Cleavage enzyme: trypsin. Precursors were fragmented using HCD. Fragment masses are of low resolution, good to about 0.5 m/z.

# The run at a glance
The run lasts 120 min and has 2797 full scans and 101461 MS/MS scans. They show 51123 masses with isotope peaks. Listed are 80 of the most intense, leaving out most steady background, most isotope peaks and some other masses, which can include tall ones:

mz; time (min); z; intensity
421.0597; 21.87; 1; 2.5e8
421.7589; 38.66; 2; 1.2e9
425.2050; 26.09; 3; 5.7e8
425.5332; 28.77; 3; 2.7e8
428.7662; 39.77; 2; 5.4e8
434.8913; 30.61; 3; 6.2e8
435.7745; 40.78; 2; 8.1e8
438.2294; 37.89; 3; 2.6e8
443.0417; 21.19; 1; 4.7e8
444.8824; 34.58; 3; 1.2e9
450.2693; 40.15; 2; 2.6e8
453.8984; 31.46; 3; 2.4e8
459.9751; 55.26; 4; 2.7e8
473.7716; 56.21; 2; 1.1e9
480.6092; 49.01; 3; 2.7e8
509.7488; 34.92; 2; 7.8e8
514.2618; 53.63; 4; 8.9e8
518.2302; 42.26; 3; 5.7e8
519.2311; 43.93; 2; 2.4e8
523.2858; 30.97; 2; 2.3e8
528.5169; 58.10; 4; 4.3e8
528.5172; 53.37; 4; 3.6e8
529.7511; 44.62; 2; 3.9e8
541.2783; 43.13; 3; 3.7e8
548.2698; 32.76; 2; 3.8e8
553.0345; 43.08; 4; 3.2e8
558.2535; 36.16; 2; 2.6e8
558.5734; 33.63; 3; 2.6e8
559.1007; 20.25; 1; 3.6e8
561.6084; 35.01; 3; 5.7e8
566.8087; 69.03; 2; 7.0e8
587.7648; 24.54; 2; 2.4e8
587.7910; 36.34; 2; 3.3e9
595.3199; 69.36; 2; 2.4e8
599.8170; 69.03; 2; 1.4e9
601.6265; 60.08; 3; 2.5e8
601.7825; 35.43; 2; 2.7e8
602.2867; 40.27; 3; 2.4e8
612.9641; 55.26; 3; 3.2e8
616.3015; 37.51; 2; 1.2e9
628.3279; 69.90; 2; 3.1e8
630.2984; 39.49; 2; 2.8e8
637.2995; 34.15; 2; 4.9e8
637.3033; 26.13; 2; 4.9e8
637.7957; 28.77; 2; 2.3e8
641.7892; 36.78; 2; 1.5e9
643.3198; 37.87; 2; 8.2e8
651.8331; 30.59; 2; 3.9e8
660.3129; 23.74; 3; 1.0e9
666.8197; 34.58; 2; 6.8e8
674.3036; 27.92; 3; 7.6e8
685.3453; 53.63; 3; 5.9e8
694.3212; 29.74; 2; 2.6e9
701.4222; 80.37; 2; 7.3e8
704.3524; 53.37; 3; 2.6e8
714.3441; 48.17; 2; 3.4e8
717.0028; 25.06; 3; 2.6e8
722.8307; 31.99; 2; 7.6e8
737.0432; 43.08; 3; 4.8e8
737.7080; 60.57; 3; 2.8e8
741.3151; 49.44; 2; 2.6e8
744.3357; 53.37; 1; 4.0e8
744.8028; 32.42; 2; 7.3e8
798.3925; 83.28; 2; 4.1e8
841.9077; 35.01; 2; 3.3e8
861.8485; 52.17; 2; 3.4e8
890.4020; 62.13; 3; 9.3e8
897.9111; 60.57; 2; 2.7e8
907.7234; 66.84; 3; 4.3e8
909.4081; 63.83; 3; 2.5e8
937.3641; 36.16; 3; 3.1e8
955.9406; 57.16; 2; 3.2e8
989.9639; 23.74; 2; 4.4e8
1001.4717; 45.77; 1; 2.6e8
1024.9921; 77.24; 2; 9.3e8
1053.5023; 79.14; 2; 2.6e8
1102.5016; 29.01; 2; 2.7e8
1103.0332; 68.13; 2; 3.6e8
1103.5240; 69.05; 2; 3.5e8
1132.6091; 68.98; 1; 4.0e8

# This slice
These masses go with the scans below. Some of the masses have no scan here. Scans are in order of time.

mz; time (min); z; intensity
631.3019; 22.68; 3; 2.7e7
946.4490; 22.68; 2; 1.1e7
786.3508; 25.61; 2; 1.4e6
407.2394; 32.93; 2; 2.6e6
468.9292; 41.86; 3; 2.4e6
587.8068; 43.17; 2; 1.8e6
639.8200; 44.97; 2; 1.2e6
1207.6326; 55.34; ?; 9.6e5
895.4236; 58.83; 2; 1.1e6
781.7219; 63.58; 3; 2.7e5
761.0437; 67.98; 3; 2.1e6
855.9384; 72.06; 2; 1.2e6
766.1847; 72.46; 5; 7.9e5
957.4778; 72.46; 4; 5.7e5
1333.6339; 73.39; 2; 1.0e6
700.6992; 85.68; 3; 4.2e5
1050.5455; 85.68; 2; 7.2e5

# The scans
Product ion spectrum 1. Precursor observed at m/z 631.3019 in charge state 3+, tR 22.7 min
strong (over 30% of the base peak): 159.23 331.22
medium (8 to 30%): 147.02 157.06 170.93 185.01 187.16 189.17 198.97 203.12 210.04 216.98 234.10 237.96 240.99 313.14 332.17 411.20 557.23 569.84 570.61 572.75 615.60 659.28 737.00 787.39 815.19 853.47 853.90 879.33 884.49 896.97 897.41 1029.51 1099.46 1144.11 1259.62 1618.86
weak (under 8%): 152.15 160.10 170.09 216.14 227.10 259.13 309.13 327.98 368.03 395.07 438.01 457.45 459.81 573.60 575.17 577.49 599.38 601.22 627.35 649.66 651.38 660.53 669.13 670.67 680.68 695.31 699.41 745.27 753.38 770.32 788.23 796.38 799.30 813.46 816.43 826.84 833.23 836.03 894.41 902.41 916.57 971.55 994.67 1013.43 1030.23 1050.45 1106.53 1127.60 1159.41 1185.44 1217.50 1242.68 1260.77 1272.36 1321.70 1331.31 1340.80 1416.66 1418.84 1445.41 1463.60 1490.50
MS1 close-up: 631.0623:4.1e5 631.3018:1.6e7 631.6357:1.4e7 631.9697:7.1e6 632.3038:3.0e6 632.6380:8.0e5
Rank 1: VSSEETDDNKQNTLPSK - 0.99
Ion assignments: {"147.02": "y1", "159.23": "a2", "187.16": "b2", "216.14": "y2-H2O", "216.98": "y2-NH3", "234.10": "y2", "313.14": "y3-H2O", "331.22": "y3", "572.75": "y10^2", "659.28": "y6", "745.27": "y13^2", "770.32": "y7-NH3", "787.39": "y7", "788.23": "y7 isotope", "853.47": "y15^2", "896.97": "y16^2", "1029.51": "y9", "1259.62": "y11", "1260.77": "y11 isotope", "1618.86": "y14"}

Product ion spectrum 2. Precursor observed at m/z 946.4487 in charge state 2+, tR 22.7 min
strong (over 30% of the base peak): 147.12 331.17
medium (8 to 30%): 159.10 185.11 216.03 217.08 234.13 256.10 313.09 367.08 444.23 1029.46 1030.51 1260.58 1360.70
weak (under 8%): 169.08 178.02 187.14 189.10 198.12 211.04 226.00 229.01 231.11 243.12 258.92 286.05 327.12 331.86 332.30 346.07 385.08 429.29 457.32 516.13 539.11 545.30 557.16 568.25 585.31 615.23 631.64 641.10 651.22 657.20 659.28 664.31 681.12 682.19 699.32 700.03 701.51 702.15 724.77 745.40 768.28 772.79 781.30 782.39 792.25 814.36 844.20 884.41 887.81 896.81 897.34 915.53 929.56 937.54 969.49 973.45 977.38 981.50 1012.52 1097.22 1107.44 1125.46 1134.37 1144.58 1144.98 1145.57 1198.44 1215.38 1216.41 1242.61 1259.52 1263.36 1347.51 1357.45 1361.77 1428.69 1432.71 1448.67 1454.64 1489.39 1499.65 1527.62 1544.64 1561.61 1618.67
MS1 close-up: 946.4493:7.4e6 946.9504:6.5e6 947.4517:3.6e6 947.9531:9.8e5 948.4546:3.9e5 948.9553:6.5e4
Same neutral mass as scan 1, in a different charge state and at about the same time. The peaks in common include scan 1's b2, y1, y2, y3, y6, y9, y11 and y14.
Rank 1: VSSEETDDNKQNTLPSK - 0.99
Ion assignments: {"147.12": "y1", "159.10": "a2", "169.08": "b2-H2O", "187.14": "b2", "216.03": "y2-H2O", "234.13": "y2", "256.10": "b3-H2O", "313.09": "y3-H2O", "331.17": "y3", "385.08": "b4-H2O", "444.23": "y4", "545.30": "y5", "615.23": "b6-H2O", "659.28": "y6", "915.53": "y8", "977.38": "b9", "1012.52": "y9-NH3", "1029.46": "y9", "1144.58": "y10", "1216.41": "b11-NH3", "1242.61": "y11-NH3", "1259.52": "y11", "1347.51": "b12", "1360.70": "y12", "1361.77": "y12 isotope", "1448.67": "b13", "1544.64": "b14-NH3", "1561.61": "b14", "1618.67": "y14"}

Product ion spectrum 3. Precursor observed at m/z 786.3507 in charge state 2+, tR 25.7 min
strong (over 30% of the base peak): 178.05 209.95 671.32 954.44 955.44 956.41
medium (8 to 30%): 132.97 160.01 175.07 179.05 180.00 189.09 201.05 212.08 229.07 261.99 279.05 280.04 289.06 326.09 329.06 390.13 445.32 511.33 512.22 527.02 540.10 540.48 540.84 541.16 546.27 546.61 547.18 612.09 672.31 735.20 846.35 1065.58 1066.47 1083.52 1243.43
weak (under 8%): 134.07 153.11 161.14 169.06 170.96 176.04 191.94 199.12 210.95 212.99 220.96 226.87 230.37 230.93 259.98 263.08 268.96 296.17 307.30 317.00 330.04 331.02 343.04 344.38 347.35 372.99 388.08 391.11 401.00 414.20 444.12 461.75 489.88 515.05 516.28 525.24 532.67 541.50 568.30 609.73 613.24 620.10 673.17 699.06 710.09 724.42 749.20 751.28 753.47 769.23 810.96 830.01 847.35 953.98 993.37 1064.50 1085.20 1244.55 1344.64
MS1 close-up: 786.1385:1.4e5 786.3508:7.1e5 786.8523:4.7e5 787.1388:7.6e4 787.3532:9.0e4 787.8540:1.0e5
Rank 1: VETC(cam)QPADC(cam)PAPAR - 0.99
Ion assignments: {"175.07": "y1", "201.05": "a2", "212.08": "b2-NH3", "229.07": "b2", "326.09": "y3-NH3", "414.20": "y4", "511.33": "y5", "671.32": "y6", "954.44": "y9", "1064.50": "y10-H2O"}

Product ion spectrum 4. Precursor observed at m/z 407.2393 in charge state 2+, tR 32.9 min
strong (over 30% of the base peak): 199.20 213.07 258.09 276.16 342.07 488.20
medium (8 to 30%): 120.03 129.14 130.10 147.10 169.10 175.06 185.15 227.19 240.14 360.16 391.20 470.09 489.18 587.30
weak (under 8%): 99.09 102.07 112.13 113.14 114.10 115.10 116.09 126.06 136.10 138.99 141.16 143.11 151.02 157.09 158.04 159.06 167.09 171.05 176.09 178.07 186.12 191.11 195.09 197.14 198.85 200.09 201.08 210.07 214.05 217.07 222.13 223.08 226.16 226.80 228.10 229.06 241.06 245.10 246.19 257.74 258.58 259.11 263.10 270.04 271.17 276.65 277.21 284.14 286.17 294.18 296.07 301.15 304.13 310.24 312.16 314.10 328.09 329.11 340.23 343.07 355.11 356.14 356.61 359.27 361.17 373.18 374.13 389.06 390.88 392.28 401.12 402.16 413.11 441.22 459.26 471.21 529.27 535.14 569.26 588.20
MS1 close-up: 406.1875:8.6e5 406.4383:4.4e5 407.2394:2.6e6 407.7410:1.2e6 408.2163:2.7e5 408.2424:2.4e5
Rank 1: IIVPDEK - 0.99
Ion assignments: {"129.14": "y1-H2O", "147.10": "y1", "199.20": "a2", "227.19": "b2", "276.16": "y2", "391.20": "y3", "392.28": "y3 isotope", "488.20": "y4", "489.18": "y4 isotope", "569.26": "y5-H2O", "587.30": "y5", "588.20": "y5 isotope"}

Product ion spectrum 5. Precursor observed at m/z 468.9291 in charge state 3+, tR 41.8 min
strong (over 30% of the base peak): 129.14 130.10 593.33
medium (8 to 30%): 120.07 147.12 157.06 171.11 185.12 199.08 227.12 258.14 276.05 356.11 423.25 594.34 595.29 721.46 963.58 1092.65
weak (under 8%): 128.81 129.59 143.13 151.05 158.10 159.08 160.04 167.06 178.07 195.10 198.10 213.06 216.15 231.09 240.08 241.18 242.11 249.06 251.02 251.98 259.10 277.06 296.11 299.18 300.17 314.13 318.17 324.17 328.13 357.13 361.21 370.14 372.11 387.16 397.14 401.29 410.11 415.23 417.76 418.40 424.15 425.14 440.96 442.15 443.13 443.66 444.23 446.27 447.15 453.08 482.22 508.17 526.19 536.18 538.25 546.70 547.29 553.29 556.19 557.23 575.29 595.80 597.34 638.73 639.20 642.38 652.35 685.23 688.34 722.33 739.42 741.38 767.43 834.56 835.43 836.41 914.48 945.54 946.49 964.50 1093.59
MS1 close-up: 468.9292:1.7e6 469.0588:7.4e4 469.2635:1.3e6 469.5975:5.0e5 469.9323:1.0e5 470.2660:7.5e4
Rank 1: KSPEELKGIFEK - 0.99
Ion assignments: {"120.07": "imm F", "129.14": "y1-H2O", "147.12": "y1", "157.06": "b3^2", "198.10": "b2-H2O", "199.08": "b2-NH3", "216.15": "b2", "258.14": "y2-H2O", "276.05": "y2", "361.21": "y6^2", "417.76": "y7^2", "423.25": "y3", "553.29": "b5-H2O", "593.33": "y5", "594.34": "y5 isotope", "595.29": "y10^2", "721.46": "y6", "722.33": "y6 isotope", "834.56": "y7", "835.43": "y7 isotope", "963.58": "y8", "964.50": "y8 isotope", "1092.65": "y9", "1093.59": "y9 isotope"}

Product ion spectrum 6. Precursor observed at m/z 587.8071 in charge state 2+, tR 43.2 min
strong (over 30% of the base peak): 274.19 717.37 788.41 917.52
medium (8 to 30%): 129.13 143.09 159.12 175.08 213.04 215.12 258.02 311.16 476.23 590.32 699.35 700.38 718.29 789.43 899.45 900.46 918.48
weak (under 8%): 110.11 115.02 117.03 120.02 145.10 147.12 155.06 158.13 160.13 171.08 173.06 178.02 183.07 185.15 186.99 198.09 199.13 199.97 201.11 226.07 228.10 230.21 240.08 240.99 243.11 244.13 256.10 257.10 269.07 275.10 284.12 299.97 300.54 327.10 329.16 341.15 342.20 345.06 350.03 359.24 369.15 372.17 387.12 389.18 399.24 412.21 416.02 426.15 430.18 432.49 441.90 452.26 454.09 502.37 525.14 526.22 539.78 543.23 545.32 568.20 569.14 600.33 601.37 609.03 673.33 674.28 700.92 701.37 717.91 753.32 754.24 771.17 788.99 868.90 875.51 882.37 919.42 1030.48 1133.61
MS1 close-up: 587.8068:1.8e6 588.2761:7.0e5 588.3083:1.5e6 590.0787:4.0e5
Rank 1: SGIEAQLSDVR - 0.99
Ion assignments: {"117.03": "a2", "145.10": "b2", "175.08": "y1", "230.21": "a3", "240.08": "b3-H2O", "258.02": "b3", "274.19": "y2", "369.15": "b4-H2O", "372.17": "y3-NH3", "387.12": "b4", "389.18": "y3", "476.23": "y4", "568.20": "b6-H2O", "699.35": "b7", "700.38": "y6-NH3", "717.37": "y6", "788.41": "y7", "899.45": "y8-H2O", "917.52": "y8", "918.48": "y8 isotope", "1030.48": "y9"}

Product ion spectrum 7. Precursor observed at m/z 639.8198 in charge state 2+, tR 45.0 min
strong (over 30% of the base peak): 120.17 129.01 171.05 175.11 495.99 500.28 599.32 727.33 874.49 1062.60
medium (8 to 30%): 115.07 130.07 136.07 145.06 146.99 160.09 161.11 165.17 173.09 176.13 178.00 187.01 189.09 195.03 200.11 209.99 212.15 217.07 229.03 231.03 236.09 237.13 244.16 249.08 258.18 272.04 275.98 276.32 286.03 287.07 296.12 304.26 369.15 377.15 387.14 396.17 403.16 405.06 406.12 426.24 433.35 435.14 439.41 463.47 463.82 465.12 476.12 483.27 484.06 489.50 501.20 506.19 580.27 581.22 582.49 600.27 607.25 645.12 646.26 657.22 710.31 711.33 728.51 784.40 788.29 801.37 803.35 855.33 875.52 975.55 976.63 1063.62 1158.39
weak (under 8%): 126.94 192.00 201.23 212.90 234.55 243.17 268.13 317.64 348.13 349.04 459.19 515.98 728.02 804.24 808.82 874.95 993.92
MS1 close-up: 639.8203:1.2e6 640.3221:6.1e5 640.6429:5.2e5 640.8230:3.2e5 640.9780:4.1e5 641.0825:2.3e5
Rank 1: TDSTFQVPVER - 0.99
Ion assignments: {"120.17": "imm F", "175.11": "y1", "189.09": "a2", "217.07": "b2", "286.03": "b3-H2O", "304.26": "y2 or b3", "377.15": "a4", "387.14": "b4-H2O", "403.16": "y3", "405.06": "b4", "483.27": "y4-NH3", "500.28": "y4", "501.20": "y4 isotope", "599.32": "y5", "600.27": "y5 isotope", "727.33": "y6", "874.49": "y7", "975.55": "y8", "976.63": "y8 isotope", "1062.60": "y9", "1063.62": "y9 isotope"}

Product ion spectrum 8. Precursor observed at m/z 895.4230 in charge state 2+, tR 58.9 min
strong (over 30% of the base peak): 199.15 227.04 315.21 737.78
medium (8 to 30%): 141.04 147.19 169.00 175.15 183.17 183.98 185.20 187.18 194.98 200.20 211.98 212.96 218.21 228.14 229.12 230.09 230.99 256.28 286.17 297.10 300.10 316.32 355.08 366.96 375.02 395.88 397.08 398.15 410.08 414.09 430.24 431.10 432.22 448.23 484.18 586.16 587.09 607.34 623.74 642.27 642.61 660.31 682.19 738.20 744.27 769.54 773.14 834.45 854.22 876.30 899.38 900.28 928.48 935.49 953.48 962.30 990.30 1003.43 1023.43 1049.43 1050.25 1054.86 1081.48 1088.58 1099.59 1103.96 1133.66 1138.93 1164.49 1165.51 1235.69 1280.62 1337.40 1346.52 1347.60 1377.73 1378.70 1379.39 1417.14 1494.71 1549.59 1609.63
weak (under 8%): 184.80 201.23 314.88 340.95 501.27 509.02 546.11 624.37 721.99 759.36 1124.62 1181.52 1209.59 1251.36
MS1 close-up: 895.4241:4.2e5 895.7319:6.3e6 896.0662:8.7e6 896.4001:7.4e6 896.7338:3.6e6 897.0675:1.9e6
Rank 1: WEPPAGATEDEVLGYR - 0.90
Ion assignments: {"175.15": "y1", "607.34": "y5", "737.78": "y14^2", "834.45": "y7-NH3", "1081.48": "y9", "1209.59": "y11", "1280.62": "y12", "1377.73": "y13", "1378.70": "y13 isotope"}

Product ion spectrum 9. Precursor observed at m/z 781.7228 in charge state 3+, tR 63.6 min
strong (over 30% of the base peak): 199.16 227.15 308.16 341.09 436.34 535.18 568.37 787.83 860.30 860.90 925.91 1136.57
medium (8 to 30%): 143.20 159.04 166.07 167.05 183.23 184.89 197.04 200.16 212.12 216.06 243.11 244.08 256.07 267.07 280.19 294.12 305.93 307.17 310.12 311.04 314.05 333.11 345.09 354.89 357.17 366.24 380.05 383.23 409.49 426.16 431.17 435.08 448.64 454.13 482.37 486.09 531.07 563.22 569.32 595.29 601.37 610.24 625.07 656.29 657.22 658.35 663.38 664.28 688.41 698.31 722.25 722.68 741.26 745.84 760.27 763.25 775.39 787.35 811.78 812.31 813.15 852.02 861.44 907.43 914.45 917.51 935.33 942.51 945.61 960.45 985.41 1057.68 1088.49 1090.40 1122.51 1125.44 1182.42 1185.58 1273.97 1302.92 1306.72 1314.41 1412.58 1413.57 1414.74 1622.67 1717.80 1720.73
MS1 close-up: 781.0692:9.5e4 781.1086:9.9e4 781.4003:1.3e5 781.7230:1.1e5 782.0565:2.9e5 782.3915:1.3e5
Rank 1: AVPENLPPLTADFAEDKEVC(cam)K - 0.99
Ion assignments: {"199.16": "b4^2", "307.17": "y2", "535.18": "y4", "656.29": "y11^2", "663.38": "y5", "760.27": "y6-H2O", "763.25": "y13^2", "811.78": "y14^2", "860.30": "y15^2", "907.43": "y7", "914.45": "b9-NH3", "960.45": "y8-H2O or b18-H2O^2", "1125.44": "y9", "1136.57": "y20^2", "1412.58": "y12", "1413.57": "y12 isotope", "1622.67": "y14"}

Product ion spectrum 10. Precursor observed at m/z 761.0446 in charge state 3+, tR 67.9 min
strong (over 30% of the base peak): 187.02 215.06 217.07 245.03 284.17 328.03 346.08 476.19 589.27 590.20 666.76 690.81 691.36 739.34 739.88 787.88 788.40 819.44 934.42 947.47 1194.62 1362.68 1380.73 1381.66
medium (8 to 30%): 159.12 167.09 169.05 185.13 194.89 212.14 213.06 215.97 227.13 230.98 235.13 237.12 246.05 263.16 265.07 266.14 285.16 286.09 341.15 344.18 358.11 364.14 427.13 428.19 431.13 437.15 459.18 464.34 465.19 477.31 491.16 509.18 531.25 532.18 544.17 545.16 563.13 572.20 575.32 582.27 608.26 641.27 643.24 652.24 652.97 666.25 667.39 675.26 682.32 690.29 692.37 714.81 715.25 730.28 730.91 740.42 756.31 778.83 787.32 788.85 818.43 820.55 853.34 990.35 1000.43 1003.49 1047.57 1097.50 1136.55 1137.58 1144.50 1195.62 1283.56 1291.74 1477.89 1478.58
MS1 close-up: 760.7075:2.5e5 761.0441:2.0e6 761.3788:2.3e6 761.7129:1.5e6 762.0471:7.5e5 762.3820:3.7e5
Rank 1: VDETYVPPPFSDDKFIFHK - 0.99
Ion assignments: {"187.02": "a2", "215.06": "b2", "284.17": "y2", "344.18": "b3", "346.08": "y5^2", "427.13": "b4-H2O", "431.13": "y3", "544.17": "y4", "608.26": "b5", "690.81": "y11^2", "691.36": "y5", "692.37": "y5 isotope", "739.34": "y12^2", "787.88": "y13^2", "819.44": "y6", "820.55": "y6 isotope", "934.42": "y7", "1136.55": "y9", "1137.58": "y9 isotope", "1283.56": "y10", "1380.73": "y11", "1381.66": "y11 isotope"}

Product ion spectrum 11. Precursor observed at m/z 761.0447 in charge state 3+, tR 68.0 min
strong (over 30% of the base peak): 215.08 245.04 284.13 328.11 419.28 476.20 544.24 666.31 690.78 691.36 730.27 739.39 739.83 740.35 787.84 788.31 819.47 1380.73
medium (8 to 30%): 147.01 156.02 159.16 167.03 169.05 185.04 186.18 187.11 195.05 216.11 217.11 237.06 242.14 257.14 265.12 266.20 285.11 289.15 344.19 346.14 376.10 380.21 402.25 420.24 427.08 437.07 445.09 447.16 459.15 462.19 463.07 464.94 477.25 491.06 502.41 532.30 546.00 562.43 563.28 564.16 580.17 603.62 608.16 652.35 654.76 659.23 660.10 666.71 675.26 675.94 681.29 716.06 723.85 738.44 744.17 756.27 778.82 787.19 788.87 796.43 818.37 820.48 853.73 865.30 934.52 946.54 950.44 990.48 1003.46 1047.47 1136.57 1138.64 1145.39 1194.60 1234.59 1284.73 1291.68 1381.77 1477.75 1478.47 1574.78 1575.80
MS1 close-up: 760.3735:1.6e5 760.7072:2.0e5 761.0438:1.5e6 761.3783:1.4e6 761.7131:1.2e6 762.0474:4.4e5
The same precursor as scan 10 and at about the same time. Shared peaks include that scan's y5^2, y6, y7, y9, y11, y11^2, y12^2 and y13^2.
Rank 1: VDETYVPPPFSDDKFIFHK - 0.99
Ion assignments: {"147.01": "y1", "187.11": "a2", "215.08": "b2", "284.13": "y2", "344.19": "b3", "346.14": "y5^2", "445.09": "b4", "544.24": "y4", "608.16": "b5", "690.78": "y11^2", "691.36": "y5", "739.39": "y12^2", "788.31": "y13^2", "819.47": "y6", "820.48": "y6 isotope", "934.52": "y7", "990.48": "b17-H2O^2", "1136.57": "y9", "1380.73": "y11", "1381.77": "y11 isotope", "1477.75": "y12", "1574.78": "y13", "1575.80": "y13 isotope"}

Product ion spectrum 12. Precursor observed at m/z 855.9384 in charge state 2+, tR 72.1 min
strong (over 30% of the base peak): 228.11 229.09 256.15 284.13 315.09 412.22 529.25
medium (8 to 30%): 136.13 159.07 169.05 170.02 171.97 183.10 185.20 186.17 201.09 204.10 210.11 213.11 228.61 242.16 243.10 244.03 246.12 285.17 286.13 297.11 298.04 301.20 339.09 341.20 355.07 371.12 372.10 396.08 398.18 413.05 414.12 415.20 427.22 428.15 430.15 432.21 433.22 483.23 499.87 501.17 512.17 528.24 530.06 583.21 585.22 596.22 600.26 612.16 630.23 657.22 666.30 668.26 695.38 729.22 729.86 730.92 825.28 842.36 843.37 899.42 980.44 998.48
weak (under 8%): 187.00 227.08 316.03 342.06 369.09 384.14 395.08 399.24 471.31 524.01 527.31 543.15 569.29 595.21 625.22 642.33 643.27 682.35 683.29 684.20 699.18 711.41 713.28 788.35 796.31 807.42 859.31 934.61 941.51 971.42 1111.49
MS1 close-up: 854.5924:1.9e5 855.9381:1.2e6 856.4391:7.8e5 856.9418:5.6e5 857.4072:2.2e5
Rank 1: IVEGQDAEVGLAPWQV - 0.98
Ion assignments: {"159.07": "imm W", "185.20": "a2", "213.11": "b2", "228.11": "y2-H2O", "246.12": "y2", "371.12": "a4", "399.24": "b4", "415.20": "y3-NH3", "432.21": "y3", "527.31": "b5", "529.25": "y4", "530.06": "y4 isotope", "600.26": "y5", "625.22": "b6-NH3", "642.33": "b6", "695.38": "y6-H2O or b7-H2O", "842.36": "b8", "843.37": "b8 isotope", "941.51": "b9", "980.44": "b10-H2O", "998.48": "y9 or b10", "1111.49": "b11"}

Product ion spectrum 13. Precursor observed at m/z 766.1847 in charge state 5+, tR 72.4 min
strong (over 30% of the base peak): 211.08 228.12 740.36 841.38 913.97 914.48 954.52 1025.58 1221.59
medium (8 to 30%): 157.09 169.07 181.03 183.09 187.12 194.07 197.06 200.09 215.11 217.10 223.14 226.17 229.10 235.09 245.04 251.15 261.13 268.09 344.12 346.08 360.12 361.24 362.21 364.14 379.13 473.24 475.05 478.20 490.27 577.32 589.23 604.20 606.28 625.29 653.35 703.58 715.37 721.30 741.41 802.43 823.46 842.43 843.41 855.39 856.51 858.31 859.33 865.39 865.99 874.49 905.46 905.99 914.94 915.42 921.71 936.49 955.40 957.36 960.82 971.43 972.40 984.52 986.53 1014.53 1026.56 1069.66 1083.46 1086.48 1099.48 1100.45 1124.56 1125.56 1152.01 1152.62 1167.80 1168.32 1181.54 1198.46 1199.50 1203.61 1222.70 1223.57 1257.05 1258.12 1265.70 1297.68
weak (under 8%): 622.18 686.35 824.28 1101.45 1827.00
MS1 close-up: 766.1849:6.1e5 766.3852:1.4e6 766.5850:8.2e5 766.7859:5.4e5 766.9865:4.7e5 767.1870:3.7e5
Rank 1: VQVDEDDFVHIQVFESLPHENKPVALTSYQTNK - 0.99
Ion assignments: {"200.09": "a2", "211.08": "b2-NH3", "228.12": "b2", "261.13": "y2", "362.21": "y3", "473.24": "y4-NH3", "490.27": "y4", "653.35": "y5", "686.35": "b6", "740.36": "y6", "741.41": "y6 isotope", "841.38": "y7", "842.43": "y7 isotope", "913.97": "y16^2", "936.49": "y8-H2O", "954.52": "y8", "955.40": "y8 isotope", "960.82": "y25^3", "1025.58": "y9", "1026.56": "y9 isotope", "1069.66": "y19-H2O^2", "1086.48": "y28^3", "1124.56": "y10", "1125.56": "y10 isotope", "1152.01": "y20^2", "1203.61": "y11-H2O", "1221.59": "y11", "1222.70": "y11 isotope", "1265.70": "y22^2", "1297.68": "b11", "1827.00": "y16"}

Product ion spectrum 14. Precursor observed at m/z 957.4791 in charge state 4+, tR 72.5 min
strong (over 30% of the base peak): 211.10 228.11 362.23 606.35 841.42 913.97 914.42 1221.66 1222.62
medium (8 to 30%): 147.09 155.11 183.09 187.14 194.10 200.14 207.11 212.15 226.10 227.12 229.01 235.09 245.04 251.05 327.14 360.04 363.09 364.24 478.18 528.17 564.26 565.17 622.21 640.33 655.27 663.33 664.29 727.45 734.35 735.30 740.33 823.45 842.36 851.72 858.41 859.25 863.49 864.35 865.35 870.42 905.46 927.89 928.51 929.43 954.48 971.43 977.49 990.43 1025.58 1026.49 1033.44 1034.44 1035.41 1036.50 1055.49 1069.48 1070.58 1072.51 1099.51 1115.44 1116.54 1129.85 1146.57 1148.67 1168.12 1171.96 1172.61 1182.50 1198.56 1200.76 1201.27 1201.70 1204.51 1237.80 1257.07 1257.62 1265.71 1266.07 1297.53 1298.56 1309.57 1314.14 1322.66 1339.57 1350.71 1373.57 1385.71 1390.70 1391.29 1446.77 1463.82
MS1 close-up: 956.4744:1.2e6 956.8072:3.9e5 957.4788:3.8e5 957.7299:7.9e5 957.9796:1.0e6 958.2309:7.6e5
The same neutral mass as scan 13, at another charge and at about the same time. Recurring here: that scan's y3, y6, y7, y8, y9, y11, y16^2 and y22^2.
Rank 1: VQVDEDDFVHIQVFESLPHENKPVALTSYQTNK - 0.99
Ion assignments: {"147.09": "y1", "200.14": "a2", "211.10": "b2-NH3", "228.11": "b2", "327.14": "b3 or y5^2", "362.23": "y3", "363.09": "y3 isotope", "740.33": "y6", "841.42": "y7", "842.36": "y7 isotope", "913.97": "y16^2", "954.48": "y8", "1025.58": "y9", "1182.50": "b20^2", "1221.66": "y11", "1222.62": "y11 isotope", "1265.71": "y22^2", "1297.53": "b11", "1322.66": "y23^2", "1390.70": "y24^2", "1446.77": "y13-NH3", "1463.82": "y13"}

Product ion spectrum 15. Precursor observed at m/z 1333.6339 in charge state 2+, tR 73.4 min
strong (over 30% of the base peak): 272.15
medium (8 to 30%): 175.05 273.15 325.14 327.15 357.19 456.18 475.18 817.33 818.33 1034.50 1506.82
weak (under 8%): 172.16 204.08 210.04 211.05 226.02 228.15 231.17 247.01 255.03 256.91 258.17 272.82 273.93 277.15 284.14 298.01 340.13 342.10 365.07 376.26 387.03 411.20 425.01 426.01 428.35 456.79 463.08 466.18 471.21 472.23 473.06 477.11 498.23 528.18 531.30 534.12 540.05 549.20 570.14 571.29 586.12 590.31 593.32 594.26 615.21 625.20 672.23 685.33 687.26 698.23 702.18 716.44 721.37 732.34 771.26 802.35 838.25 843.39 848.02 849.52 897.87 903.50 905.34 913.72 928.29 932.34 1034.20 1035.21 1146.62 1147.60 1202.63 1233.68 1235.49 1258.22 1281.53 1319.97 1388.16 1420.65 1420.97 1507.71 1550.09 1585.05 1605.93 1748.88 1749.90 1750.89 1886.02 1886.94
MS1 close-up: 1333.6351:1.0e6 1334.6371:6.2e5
Rank 1: VVQEFESVELSC(cam)IITDSQTNDPR - 0.98
Ion assignments: {"175.05": "y1", "255.03": "y2-NH3", "272.15": "y2", "327.15": "b3", "387.03": "y3", "456.18": "b4", "732.34": "b6", "802.35": "b7-NH3", "817.33": "y7", "932.34": "y8", "1146.62": "y10", "1506.82": "y13", "1507.71": "y13 isotope", "1748.88": "y15", "1749.90": "y15 isotope"}

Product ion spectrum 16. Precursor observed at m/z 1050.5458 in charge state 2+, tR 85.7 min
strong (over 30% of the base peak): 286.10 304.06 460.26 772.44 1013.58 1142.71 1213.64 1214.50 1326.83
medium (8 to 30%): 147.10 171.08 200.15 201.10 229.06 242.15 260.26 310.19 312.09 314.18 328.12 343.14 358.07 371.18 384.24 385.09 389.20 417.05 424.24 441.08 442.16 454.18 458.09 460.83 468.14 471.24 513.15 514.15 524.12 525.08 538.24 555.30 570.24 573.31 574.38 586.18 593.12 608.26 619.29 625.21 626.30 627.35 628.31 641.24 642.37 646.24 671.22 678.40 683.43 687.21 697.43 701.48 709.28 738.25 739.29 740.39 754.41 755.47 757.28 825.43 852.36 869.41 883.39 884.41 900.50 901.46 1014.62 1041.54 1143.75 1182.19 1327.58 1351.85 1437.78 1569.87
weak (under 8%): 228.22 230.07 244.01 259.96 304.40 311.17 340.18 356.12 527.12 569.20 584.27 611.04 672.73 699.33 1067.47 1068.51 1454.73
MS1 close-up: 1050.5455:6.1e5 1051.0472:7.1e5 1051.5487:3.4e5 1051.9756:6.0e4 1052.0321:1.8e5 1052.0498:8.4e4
Rank 1: STDLNDQIAELQAQIAELK - 0.99
Ion assignments: {"147.10": "y1", "171.08": "b2-H2O", "242.15": "y2-H2O", "260.26": "y2", "286.10": "b3-H2O", "304.06": "b3", "371.18": "y3-H2O", "389.20": "y3", "417.05": "b4", "460.26": "y4", "513.15": "b5-H2O", "555.30": "y5-H2O", "573.31": "y5", "574.38": "y5 isotope", "628.31": "b6-H2O", "646.24": "b6", "683.43": "y6-H2O", "701.48": "y6", "754.41": "y7-H2O", "755.47": "y7-H2O isotope", "757.28": "b7-NH3", "772.44": "y7", "869.41": "b8-H2O", "900.50": "y8", "901.46": "y8 isotope", "1013.58": "y9", "1014.62": "y9 isotope", "1041.54": "parent-H2O^2", "1142.71": "y10", "1143.75": "y10 isotope", "1213.64": "y11", "1214.50": "y11 isotope", "1326.83": "y12", "1437.78": "y13-NH3", "1454.73": "y13", "1569.87": "y14"}

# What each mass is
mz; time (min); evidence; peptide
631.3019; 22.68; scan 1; VSSEETDDNKQNTLPSK
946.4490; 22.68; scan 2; VSSEETDDNKQNTLPSK
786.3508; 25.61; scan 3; VETC(cam)QPADC(cam)PAPAR
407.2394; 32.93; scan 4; IIVPDEK
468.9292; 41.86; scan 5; KSPEELKGIFEK
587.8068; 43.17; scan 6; SGIEAQLSDVR
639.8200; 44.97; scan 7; TDSTFQVPVER
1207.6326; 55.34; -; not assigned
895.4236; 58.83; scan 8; WEPPAGATEDEVLGYR
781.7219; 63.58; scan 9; AVPENLPPLTADFAEDKEVC(cam)K
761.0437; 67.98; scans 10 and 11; VDETYVPPPFSDDKFIFHK
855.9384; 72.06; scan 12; IVEGQDAEVGLAPWQV
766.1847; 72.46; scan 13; VQVDEDDFVHIQVFESLPHENKPVALTSYQTNK
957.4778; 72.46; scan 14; VQVDEDDFVHIQVFESLPHENKPVALTSYQTNK
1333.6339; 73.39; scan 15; VVQEFESVELSC(cam)IITDSQTNDPR
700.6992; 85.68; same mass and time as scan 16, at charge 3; STDLNDQIAELQAQIAELK
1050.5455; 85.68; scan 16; STDLNDQIAELQAQIAELK